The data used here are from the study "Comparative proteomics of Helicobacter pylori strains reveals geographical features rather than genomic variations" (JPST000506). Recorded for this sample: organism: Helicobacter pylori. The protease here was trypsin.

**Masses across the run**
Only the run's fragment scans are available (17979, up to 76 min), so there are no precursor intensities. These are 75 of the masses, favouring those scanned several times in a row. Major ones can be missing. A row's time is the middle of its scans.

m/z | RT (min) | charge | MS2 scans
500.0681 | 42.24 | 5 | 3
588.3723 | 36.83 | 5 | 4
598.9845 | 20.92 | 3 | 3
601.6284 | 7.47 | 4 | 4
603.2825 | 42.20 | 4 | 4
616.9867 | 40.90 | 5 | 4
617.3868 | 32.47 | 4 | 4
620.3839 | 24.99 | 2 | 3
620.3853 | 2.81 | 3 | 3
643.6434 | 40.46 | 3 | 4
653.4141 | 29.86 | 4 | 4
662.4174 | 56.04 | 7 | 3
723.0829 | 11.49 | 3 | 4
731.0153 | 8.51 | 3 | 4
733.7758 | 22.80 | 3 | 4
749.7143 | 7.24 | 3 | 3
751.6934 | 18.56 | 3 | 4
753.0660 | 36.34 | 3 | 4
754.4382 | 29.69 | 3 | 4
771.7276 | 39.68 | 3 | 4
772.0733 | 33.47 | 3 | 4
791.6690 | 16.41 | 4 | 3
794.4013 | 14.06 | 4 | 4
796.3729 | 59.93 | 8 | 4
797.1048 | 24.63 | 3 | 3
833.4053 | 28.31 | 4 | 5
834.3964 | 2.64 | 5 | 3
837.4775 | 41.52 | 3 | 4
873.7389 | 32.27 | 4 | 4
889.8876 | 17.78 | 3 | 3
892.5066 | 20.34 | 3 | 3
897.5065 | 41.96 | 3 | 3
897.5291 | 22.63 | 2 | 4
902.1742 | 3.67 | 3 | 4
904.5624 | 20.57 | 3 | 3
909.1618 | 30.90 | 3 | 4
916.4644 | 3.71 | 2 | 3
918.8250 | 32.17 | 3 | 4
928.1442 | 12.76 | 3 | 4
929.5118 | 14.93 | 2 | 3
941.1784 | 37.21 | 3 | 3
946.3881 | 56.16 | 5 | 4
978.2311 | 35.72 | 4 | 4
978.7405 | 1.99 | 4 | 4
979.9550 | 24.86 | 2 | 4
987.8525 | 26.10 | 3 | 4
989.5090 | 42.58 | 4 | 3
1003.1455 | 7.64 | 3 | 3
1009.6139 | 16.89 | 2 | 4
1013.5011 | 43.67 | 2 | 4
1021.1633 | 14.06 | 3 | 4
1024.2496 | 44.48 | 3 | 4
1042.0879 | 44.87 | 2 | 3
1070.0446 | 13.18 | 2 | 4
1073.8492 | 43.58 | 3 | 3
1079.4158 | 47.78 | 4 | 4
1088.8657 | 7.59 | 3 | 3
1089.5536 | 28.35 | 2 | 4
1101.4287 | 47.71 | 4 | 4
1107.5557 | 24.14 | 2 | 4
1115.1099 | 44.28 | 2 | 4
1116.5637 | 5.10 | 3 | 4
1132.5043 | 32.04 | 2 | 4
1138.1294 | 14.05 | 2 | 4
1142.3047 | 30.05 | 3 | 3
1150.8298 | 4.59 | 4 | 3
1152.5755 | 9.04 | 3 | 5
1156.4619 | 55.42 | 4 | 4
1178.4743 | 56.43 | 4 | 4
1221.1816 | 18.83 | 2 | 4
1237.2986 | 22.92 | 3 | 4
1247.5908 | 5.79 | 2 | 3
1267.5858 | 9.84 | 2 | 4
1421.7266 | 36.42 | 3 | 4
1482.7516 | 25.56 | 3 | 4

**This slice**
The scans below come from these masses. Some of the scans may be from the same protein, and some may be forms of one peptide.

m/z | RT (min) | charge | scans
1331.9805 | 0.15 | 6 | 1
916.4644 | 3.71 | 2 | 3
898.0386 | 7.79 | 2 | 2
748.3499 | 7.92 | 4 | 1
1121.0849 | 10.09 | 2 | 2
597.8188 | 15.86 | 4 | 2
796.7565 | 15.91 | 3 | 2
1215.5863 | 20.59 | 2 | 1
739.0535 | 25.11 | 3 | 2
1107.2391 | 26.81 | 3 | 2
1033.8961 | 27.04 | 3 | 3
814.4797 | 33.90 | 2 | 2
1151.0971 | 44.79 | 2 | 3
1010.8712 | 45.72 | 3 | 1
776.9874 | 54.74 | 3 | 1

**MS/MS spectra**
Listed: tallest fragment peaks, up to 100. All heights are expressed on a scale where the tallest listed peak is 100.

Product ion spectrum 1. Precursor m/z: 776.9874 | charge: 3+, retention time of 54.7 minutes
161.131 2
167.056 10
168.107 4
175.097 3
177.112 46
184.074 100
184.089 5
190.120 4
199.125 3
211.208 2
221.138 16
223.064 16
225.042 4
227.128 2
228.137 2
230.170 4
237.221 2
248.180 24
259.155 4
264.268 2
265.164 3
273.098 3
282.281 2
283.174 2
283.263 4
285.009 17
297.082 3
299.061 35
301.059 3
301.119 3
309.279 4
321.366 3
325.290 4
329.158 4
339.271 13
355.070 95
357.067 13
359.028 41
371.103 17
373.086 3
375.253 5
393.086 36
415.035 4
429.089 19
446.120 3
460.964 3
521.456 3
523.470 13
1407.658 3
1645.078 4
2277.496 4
Identified fragments: nothing assigned
Possible peptides: no peptide assigned

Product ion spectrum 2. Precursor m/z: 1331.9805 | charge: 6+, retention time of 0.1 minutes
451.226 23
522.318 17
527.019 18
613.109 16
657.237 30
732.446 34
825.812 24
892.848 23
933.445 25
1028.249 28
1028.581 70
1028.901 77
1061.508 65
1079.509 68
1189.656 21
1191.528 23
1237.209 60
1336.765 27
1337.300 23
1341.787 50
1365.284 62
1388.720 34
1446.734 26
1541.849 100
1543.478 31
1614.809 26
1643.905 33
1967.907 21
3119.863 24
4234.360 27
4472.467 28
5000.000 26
Identified fragments: nothing assigned
Possible peptides: no confident match

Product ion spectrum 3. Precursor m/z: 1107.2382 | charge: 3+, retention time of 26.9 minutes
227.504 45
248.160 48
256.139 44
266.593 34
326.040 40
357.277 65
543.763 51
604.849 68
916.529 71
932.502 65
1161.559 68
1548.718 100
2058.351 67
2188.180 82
Identified fragments: 1548.718 -> y13 | 916.529 -> b8 | 1161.559 -> y10 | 248.160 -> y2
Possible peptides:
1. ILDEAFKVENALLTTIHSYTNDQNLLDTK (60%)
Source protein: Type I glyceraldehyde-3-phosphate dehydrogenase (BB451_04040, A0AB73QEW8), if the peptide is right

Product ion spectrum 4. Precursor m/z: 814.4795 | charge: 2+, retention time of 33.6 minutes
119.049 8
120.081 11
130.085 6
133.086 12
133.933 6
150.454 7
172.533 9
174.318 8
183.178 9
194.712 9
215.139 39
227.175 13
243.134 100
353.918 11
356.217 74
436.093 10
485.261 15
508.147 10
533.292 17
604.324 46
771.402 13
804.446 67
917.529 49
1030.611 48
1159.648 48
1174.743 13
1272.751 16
Identified fragments: 243.134 -> b2 | 356.217 -> b3 | 804.446 -> y8 | 917.529 -> y9 | 1030.611 -> y10 | 1159.648 -> y11 | 604.324 -> y6 | 215.139 -> a2 | 533.292 -> y5 | 485.261 -> ELLE internal | 227.175 -> LL internal | 130.085 -> y1-NH3
Possible peptides:
1. IELLELLSLAGSIEK (50%)
2. IELIELLSLAGSIEK (50%)
The sequence fits with Ile and with Leu.
Source protein: Copper-transporting ATPase (DD776_05790, A0A496J9S5)

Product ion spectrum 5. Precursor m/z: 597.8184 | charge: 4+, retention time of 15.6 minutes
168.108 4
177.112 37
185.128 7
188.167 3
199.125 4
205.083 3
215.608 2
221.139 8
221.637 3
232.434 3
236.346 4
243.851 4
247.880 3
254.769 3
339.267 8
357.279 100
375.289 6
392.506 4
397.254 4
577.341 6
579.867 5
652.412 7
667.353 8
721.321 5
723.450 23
Identified fragments: 723.450 -> y7 | 652.412 -> y6 | 185.128 -> b2 | 397.254 -> y3
Possible peptides:
1. ALEDNDDPNRIADLIAAALHLK (60%)
Source protein: Lon protease (lon, P55995), if the peptide is right

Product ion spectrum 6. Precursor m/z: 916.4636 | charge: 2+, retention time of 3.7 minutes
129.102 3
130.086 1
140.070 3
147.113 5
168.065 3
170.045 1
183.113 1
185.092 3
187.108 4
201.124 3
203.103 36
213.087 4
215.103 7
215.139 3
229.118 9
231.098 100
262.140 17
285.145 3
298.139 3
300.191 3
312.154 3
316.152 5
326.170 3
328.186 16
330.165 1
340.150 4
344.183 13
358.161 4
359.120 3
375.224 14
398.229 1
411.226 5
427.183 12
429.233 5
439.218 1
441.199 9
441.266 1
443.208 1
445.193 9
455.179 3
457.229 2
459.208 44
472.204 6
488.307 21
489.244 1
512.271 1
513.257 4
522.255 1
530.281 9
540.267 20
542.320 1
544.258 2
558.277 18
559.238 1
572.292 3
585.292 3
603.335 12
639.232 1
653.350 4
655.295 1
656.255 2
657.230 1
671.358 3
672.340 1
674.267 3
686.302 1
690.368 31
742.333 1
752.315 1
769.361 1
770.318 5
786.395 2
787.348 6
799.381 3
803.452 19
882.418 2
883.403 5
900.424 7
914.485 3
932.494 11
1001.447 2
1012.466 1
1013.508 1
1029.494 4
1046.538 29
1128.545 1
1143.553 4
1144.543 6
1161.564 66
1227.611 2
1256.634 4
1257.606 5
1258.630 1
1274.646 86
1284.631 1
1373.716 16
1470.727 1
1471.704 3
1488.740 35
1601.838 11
Identified fragments: 231.098 -> b2 | 1274.646 -> y11 | 1161.564 -> y10 | 459.208 -> b4 | 203.103 -> a2 | 1488.740 -> y13 | 690.368 -> y6 | 1046.538 -> y9 | 488.307 -> y4 | 540.267 -> b5-H2O | 803.452 -> y7 | 558.277 -> b5 | 262.140 -> y2 | 1373.716 -> y12 | 328.186 -> IDV internal | 375.224 -> y3 | 344.183 -> b3 | 603.335 -> y5 | 932.494 -> y8 | 1601.838 -> y14 | 530.281 -> a5 | 229.118 -> ID internal | 441.199 -> b4-H2O | 445.193 -> ELSD internal | 900.424 -> b8 | 215.103 -> DV internal | 472.204 -> LDNE internal | 1144.543 -> y10-NH3 | 429.233 -> LSDL internal | 316.152 -> LSD internal | 147.113 -> y1 | 883.403 -> b8-NH3 | 213.087 -> b2-H2O | 358.161 -> EID internal | 340.150 -> EID-H2O internal | 1256.634 -> y11-H2O | 653.350 -> b6-H2O | 1143.553 -> y10-H2O | 187.108 -> DV-CO internal | 298.139 -> LSD-H2O internal | 914.485 -> y8-H2O | 201.124 -> LS internal | 359.120 -> DNE internal | 671.358 -> b6 | 129.102 -> y1-H2O | 1471.704 -> y13-NH3 | 326.170 -> b3-H2O | 312.154 -> ELS-H2O internal | 786.395 -> b7 | 882.418 -> b8-H2O | 457.229 -> EIDV internal | 130.086 -> y1-NH3 | 1470.727 -> y13-H2O | 330.165 -> ELS internal | 183.113 -> LS-H2O internal
Possible peptides:
1. TEIDVLDNELSDLLDK (99%)
Source protein: chorismate mutase (F7218_00940, A0A086RSR3)

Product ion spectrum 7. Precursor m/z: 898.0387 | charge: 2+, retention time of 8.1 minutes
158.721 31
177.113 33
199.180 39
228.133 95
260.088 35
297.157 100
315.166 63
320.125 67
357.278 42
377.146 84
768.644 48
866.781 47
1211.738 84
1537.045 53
Identified fragments: 297.157 -> b3-H2O | 228.133 -> b2 | 1211.738 -> y12 | 315.166 -> b3
Possible peptides:
1. NLSVGLGLNVEGLLGVLK (60%)
Source protein: a variant or close relative of Nucleoside triphosphate pyrophosphatase (maf, A0AAE7TRA8), if the peptide is right

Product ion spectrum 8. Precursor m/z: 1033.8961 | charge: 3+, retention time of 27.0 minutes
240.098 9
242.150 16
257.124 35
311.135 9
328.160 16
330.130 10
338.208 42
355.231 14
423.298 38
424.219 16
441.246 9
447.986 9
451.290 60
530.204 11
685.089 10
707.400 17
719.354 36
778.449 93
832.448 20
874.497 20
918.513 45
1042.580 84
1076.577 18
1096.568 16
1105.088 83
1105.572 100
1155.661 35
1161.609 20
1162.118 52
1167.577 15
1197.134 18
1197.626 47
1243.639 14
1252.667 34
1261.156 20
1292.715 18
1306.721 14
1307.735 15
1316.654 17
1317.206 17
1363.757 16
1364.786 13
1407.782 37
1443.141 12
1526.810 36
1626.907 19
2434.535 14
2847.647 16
Identified fragments: 778.449 -> b7 | 1042.580 -> y10 | 1105.088 -> y21++ | 451.290 -> b4 | 1162.118 -> y22++ iso1 | 1197.626 -> y23++ iso1 | 918.513 -> y17++ | 338.208 -> b3 | 423.298 -> a4 | 719.354 -> y7 | 1526.810 -> y14 | 1155.661 -> y11 | 257.124 -> QQ internal | 1252.667 -> y24-NH3++ | 1161.609 -> y22++ | 874.497 -> b8-NH3 | 1261.156 -> y24++ | 832.448 -> y8 | 1197.134 -> y23++ | 1076.577 -> y20++ | 1292.715 -> y12 | 707.400 -> b6 | 1363.757 -> y13 | 1096.568 -> y21-NH3++ | 328.160 -> QQA internal | 242.150 -> IQ internal | 355.231 -> LIQ internal | 441.246 -> IQQA internal
Possible peptides:
1. (-17.03)-QILIQQALGSNDPIVYAHLPIILDEASGK (99%)
Source protein: a variant or close relative of Glutamate--tRNA ligase (gltX, A0AAE7P983)

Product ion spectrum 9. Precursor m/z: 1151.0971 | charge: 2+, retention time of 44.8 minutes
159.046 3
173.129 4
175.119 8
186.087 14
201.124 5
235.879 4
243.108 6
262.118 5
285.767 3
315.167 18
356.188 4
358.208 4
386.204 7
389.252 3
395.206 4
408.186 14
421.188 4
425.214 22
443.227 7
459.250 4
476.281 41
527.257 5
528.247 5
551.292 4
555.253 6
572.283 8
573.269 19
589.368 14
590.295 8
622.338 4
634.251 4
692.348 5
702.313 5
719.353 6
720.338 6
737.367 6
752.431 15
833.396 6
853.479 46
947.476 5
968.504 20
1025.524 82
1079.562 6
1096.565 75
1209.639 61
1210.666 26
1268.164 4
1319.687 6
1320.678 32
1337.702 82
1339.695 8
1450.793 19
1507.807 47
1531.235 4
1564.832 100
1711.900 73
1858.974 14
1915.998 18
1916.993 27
Identified fragments: 1564.832 -> y15 | 1337.702 -> y12 | 1025.524 -> y9 | 1096.565 -> y10 | 1711.900 -> y16 | 1209.639 -> y11 | 1507.807 -> y14 | 853.479 -> y7 | 476.281 -> y4 | 1320.678 -> y12-NH3 | 1916.993 -> y18 iso1 | 425.214 -> b5-H2O | 968.504 -> y8 | 1450.793 -> y13 | 573.269 -> b6-NH3 | 315.167 -> b3 | 1915.998 -> y18 | 752.431 -> y6 | 1858.974 -> y17 | 589.368 -> y5 | 186.087 -> NA internal | 590.295 -> b6 | 572.283 -> b6-H2O | 175.119 -> y1 | 386.204 -> b4 | 443.227 -> b5 | 243.108 -> NAG internal | 737.367 -> b7 | 833.396 -> b9-H2O | 720.338 -> b7-NH3 | 719.353 -> b7-H2O | 1319.687 -> y12-H2O | 262.118 -> FGG internal | 201.124 -> b2 | 173.129 -> a2 | 459.250 -> y4-NH3 | 358.208 -> a4 | 389.252 -> y3
Possible peptides:
1. SLNAGFFGGIQLAGDTYISTLR (99%)
Source protein: a variant or close relative of Outer membrane protein (EGW01_05820, A0A3N5CY94)

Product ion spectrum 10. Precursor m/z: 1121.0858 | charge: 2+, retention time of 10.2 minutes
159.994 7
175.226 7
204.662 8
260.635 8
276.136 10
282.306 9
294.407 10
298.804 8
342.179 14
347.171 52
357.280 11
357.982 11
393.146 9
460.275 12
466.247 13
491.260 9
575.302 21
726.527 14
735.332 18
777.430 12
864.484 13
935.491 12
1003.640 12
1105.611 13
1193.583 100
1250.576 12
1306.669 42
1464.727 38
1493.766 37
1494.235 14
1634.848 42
Identified fragments: 1193.583 -> y10 | 347.171 -> b3 | 1634.848 -> y15 | 1306.669 -> y11 | 1464.727 -> y13 | 575.302 -> y5 | 735.332 -> y6 | 935.491 -> b9 | 777.430 -> b7 | 460.275 -> y4 | 276.136 -> FQ internal
Possible peptides:
1. AFQFLGLSALPTFIC(+57.02)N(+0.98)DVVK (90%)
Source protein: NAD(P)H-dependent oxidoreductase (F7218_07480, A0A5M8VN75)

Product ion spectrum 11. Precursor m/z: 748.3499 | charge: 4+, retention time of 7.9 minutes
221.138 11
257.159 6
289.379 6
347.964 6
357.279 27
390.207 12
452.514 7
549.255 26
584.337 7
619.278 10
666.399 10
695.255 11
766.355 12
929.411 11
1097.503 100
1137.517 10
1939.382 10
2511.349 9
Identified fragments: 1097.503 -> y9 | 549.255 -> y9++ | 390.207 -> y3 | 766.355 -> y6 | 929.411 -> y7 | 695.255 -> b6 | 619.278 -> y5
Possible peptides:
1. EDAESYLGESVTEAVITVPAYFNDSQR (60%)
Source protein: Chaperone protein DnaK (dnaK, P55994), if the peptide is right

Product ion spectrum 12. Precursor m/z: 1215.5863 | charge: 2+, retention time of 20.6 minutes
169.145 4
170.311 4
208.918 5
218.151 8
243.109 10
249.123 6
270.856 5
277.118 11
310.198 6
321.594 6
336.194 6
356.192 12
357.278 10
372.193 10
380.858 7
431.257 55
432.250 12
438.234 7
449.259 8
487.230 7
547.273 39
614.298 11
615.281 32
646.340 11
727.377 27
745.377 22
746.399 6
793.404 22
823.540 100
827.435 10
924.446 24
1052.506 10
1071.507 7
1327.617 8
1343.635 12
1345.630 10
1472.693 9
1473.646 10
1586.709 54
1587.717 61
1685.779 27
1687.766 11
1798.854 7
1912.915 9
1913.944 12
Identified fragments: 1587.717 -> y13 iso1 | 1586.709 -> y13 | 547.273 -> y5 | 615.281 -> b5-NH3 | 1685.779 -> y14 | 727.377 -> b6-H2O | 924.446 -> y8 | 793.404 -> y7 | 745.377 -> b6 | 1343.635 -> y11 | 356.192 -> LQN internal | 432.250 -> y4 | 646.340 -> y6 | 614.298 -> b5-H2O | 277.118 -> b2 | 1052.506 -> y9 | 243.109 -> QN internal | 372.193 -> b3-H2O | 827.435 -> b7-NH3 | 1912.915 -> y16 | 1472.693 -> y12 | 218.151 -> y2 | 1798.854 -> y15 | 249.123 -> a2
Possible peptides:
1. EFLQNLVNEQYQMFVDDVAK (99%)
Source protein: Endopeptidase IV (BB406_07345, A0AAE5U800)

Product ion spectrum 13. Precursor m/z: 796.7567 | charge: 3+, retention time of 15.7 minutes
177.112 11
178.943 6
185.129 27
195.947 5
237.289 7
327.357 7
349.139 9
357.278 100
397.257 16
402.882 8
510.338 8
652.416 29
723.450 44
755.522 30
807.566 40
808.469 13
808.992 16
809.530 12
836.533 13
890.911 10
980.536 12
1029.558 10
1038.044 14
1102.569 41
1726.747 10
Identified fragments: 723.450 -> y7 | 1102.569 -> y20++ | 652.416 -> y6 | 185.129 -> b2 | 397.257 -> y3 | 1038.044 -> y19++ | 836.533 -> y8 | 980.536 -> y18++ | 510.338 -> y4
Possible peptides:
1. ALEDNDDPNRIADLIAAALHLK (90%)
Source protein: Lon protease (lon, P55995)

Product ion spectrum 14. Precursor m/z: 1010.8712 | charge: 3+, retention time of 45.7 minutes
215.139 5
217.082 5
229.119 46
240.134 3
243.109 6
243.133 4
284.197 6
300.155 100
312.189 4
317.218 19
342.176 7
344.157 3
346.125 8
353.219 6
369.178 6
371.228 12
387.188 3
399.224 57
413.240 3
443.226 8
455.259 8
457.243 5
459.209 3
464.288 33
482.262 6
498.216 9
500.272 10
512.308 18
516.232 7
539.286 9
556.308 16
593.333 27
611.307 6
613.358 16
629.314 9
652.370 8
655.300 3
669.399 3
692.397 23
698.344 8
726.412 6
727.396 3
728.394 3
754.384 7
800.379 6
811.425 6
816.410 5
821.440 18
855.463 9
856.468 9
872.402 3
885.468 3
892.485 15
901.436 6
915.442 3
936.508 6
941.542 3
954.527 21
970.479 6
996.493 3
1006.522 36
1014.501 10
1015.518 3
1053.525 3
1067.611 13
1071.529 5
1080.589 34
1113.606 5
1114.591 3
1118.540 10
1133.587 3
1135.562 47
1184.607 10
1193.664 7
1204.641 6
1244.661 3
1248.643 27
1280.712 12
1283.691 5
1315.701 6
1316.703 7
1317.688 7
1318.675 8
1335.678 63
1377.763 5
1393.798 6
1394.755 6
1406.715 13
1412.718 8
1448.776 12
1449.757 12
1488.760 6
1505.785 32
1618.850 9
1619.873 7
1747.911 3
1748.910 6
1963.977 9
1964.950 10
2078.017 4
Identified fragments: 300.155 -> b3 | 1335.678 -> y12 | 399.224 -> b4 | 1135.562 -> y10 | 229.119 -> b2 | 1006.522 -> y9 | 464.288 -> y4 | 1505.785 -> y14 | 593.333 -> y5 | 1248.643 -> y11 | 692.397 -> y6 | 954.527 -> b10 | 317.218 -> y3 | 821.440 -> y7 | 512.308 -> b5 | 613.358 -> b6 | 892.485 -> y8 | 1067.611 -> b11 | 371.228 -> a4 | 1448.776 -> y13 | 1449.757 -> y28-NH3++ | 1118.540 -> y10-NH3 | 856.468 -> b9 iso1 | 1963.977 -> y18 | 855.463 -> b9 | 652.370 -> b7-H2O | 346.125 -> SEE internal | 1412.718 -> b14 | 342.176 -> GGQV internal | 1316.703 -> y25++ | 243.109 -> GGQ internal | 284.197 -> IAV internal | 936.508 -> b10-H2O | 1488.760 -> y14-NH3 | 217.082 -> SE internal | 215.139 -> LT internal | 1283.691 -> b13 | 243.133 -> EL internal | 344.157 -> TGGQ internal | 459.209 -> ISEE internal | 1747.911 -> y16 | 727.396 -> b8 | 413.240 -> ELGL internal
Possible peptides:
1. DIAVLTGGQVISEELGLSLENAEVEFLGK (99%)
Source protein: a variant or close relative of Chaperonin GroEL (groEL, P42383)

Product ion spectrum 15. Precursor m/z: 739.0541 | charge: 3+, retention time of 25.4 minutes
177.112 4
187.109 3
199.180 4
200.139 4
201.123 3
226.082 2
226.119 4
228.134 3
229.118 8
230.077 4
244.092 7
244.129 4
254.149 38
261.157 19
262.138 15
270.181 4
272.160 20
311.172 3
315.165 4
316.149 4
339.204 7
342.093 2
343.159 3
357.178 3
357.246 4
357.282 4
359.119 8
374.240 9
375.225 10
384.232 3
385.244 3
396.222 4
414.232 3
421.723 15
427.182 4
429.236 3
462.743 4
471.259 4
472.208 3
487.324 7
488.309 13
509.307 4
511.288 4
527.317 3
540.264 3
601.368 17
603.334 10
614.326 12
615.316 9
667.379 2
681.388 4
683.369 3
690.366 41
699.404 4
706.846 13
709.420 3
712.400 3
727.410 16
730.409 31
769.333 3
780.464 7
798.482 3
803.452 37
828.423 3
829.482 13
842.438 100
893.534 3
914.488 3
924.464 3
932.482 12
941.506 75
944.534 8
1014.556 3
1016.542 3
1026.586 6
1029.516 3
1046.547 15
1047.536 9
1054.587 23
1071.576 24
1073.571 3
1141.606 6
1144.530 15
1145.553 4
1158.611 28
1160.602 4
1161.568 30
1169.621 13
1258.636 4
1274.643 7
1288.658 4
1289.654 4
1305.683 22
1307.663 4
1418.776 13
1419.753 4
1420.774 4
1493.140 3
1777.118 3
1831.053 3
Relative to scan 6, the neutral mass is about 383.23 Da heavier. Shared peaks include that scan's y4, y5, y6, y7, y8, y9, y10 and y11. Shifted by that mass: that scan's b2 to 614.326 (b5 here), b3 to 727.410 (b6 here), b4 to 842.438 (b7 here), b5 to 941.506 (b8 here), b6 to 1054.587 (b9 here).
Identified fragments: 842.438 -> b7 | 941.506 -> b8 | 690.366 -> y6 | 803.452 -> y7 | 1161.568 -> y10 | 1054.587 -> b9 | 727.410 -> b6 | 1046.547 -> y9 | 1144.530 -> y10-NH3 | 262.138 -> y2 | 421.723 -> b7++ | 488.309 -> y4 | 1169.621 -> b10 | 706.846 -> b12++ | 614.326 -> b5 | 932.482 -> y8 | 603.334 -> y5 | 375.225 -> y3 | 229.118 -> ID internal | 359.119 -> DNE internal | 1274.643 -> y11 | 244.092 -> NE internal | 230.077 -> DN internal | 244.129 -> y2-H2O | 471.259 -> b8++ | 200.139 -> a2 | 462.743 -> b8-NH3++ | 316.149 -> LSD internal | 228.134 -> b2 | 357.178 -> NEL internal | 1029.516 -> y9-NH3 | 343.159 -> LDN internal | 429.236 -> LSDL internal | 914.488 -> y8-H2O | 201.123 -> LS internal | 384.232 -> b3 | 226.082 -> NE-H2O internal
Possible peptides:
1. NLRTEIDVLDNELSDLLDK (99%)
Source protein: chorismate mutase (F7218_00940, A0A086RSR3)

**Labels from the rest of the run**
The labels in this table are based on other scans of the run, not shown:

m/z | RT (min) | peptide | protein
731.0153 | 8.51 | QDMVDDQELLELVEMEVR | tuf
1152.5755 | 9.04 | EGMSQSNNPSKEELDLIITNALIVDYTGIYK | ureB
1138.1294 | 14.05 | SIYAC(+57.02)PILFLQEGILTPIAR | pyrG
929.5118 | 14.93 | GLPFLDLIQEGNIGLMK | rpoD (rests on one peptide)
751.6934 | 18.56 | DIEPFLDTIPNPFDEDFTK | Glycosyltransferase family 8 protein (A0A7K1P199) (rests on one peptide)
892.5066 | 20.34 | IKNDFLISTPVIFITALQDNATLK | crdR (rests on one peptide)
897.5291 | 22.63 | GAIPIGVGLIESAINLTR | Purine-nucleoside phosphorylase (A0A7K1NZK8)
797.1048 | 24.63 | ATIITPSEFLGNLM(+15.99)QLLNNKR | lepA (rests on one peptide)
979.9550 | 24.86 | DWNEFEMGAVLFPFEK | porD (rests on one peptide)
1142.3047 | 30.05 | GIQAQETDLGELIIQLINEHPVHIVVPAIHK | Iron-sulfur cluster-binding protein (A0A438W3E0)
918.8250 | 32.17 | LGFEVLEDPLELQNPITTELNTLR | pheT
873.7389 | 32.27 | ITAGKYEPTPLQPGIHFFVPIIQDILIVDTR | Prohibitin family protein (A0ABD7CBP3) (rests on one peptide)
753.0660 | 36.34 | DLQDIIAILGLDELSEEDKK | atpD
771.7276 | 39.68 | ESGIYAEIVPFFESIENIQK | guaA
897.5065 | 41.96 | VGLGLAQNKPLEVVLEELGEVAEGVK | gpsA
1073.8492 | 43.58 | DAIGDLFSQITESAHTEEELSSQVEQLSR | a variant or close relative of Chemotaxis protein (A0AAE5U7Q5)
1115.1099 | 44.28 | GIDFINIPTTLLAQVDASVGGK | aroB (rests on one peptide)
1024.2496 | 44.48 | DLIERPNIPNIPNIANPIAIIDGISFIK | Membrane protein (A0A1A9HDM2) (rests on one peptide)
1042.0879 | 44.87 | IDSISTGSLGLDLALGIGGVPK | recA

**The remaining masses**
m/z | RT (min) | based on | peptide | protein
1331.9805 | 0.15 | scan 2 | unassigned | -
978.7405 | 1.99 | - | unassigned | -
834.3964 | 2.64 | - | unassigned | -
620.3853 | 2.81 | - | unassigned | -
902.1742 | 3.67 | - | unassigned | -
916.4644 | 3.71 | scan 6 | TEIDVLDNELSDLLDK | chorismate mutase (A0A086RSR3)
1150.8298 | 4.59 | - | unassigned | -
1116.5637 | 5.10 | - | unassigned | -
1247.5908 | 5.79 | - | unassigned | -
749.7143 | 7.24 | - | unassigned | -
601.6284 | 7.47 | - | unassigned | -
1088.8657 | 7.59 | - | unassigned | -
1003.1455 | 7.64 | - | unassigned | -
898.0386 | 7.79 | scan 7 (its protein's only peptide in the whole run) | NLSVGLGLNVEGLLGVLK (uncertain) | a variant or close relative of maf, if the peptide is right (rests on one peptide)
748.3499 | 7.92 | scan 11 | EDAESYLGESVTEAVITVPAYFNDSQR (uncertain) | dnaK, if the peptide is right
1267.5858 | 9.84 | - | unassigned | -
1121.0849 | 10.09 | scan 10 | AFQFLGLSALPTFIC(+57.02)N(+0.98)DVVK | NAD(P)H-dependent oxidoreductase (A0A5M8VN75)
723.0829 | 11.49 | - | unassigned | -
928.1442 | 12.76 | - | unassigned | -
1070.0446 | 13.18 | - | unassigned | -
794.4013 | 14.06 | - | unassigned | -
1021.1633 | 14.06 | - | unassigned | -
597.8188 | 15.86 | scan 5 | ALEDNDDPNRIADLIAAALHLK (uncertain) | lon, if the peptide is right
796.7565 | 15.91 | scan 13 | ALEDNDDPNRIADLIAAALHLK | lon
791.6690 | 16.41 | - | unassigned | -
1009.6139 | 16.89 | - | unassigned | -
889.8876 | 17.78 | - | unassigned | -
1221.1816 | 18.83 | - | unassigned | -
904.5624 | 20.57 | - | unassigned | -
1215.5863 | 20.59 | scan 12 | EFLQNLVNEQYQMFVDDVAK | Endopeptidase IV (A0AAE5U800)
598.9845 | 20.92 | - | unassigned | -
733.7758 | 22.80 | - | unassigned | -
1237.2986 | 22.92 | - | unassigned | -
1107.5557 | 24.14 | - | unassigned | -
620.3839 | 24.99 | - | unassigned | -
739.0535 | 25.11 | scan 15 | NLRTEIDVLDNELSDLLDK | chorismate mutase (A0A086RSR3)
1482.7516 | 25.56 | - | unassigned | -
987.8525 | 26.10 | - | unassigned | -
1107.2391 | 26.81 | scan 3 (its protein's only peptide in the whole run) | ILDEAFKVENALLTTIHSYTNDQNLLDTK (uncertain) | Type I glyceraldehyde-3-phosphate dehydrogenase (A0AB73QEW8), if the peptide is right (rests on one peptide)
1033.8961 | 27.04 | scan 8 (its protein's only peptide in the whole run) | (-17.03)-QILIQQALGSNDPIVYAHLPIILDEASGK | a variant or close relative of gltX (rests on one peptide)
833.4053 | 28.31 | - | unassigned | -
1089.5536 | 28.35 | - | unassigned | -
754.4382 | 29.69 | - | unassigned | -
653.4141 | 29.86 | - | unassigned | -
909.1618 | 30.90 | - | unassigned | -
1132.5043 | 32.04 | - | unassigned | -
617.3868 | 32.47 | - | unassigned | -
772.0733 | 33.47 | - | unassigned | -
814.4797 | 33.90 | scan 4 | IELLELLSLAGSIEK (I or L uncertain) | Copper-transporting ATPase (A0A496J9S5)
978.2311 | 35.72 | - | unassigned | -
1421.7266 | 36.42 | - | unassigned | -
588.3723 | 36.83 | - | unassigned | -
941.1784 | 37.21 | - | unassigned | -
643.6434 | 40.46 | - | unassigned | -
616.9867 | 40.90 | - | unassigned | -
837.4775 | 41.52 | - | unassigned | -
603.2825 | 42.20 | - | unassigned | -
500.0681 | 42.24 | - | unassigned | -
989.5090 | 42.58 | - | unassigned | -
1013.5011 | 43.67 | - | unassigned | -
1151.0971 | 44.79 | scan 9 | SLNAGFFGGIQLAGDTYISTLR | a variant or close relative of Outer membrane protein (A0A3N5CY94)
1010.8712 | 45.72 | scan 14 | DIAVLTGGQVISEELGLSLENAEVEFLGK | a variant or close relative of groEL
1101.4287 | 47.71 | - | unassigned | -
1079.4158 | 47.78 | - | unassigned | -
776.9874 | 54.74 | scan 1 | unassigned | -
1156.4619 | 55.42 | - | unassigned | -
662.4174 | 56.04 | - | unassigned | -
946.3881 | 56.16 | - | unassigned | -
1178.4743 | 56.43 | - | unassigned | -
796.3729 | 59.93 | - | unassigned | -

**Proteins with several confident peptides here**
- Scans 6 and 15: 2 peptides of chorismate mutase (F7218_00940, A0A086RSR3). These scans cover residues 11-29 of its 96 residues.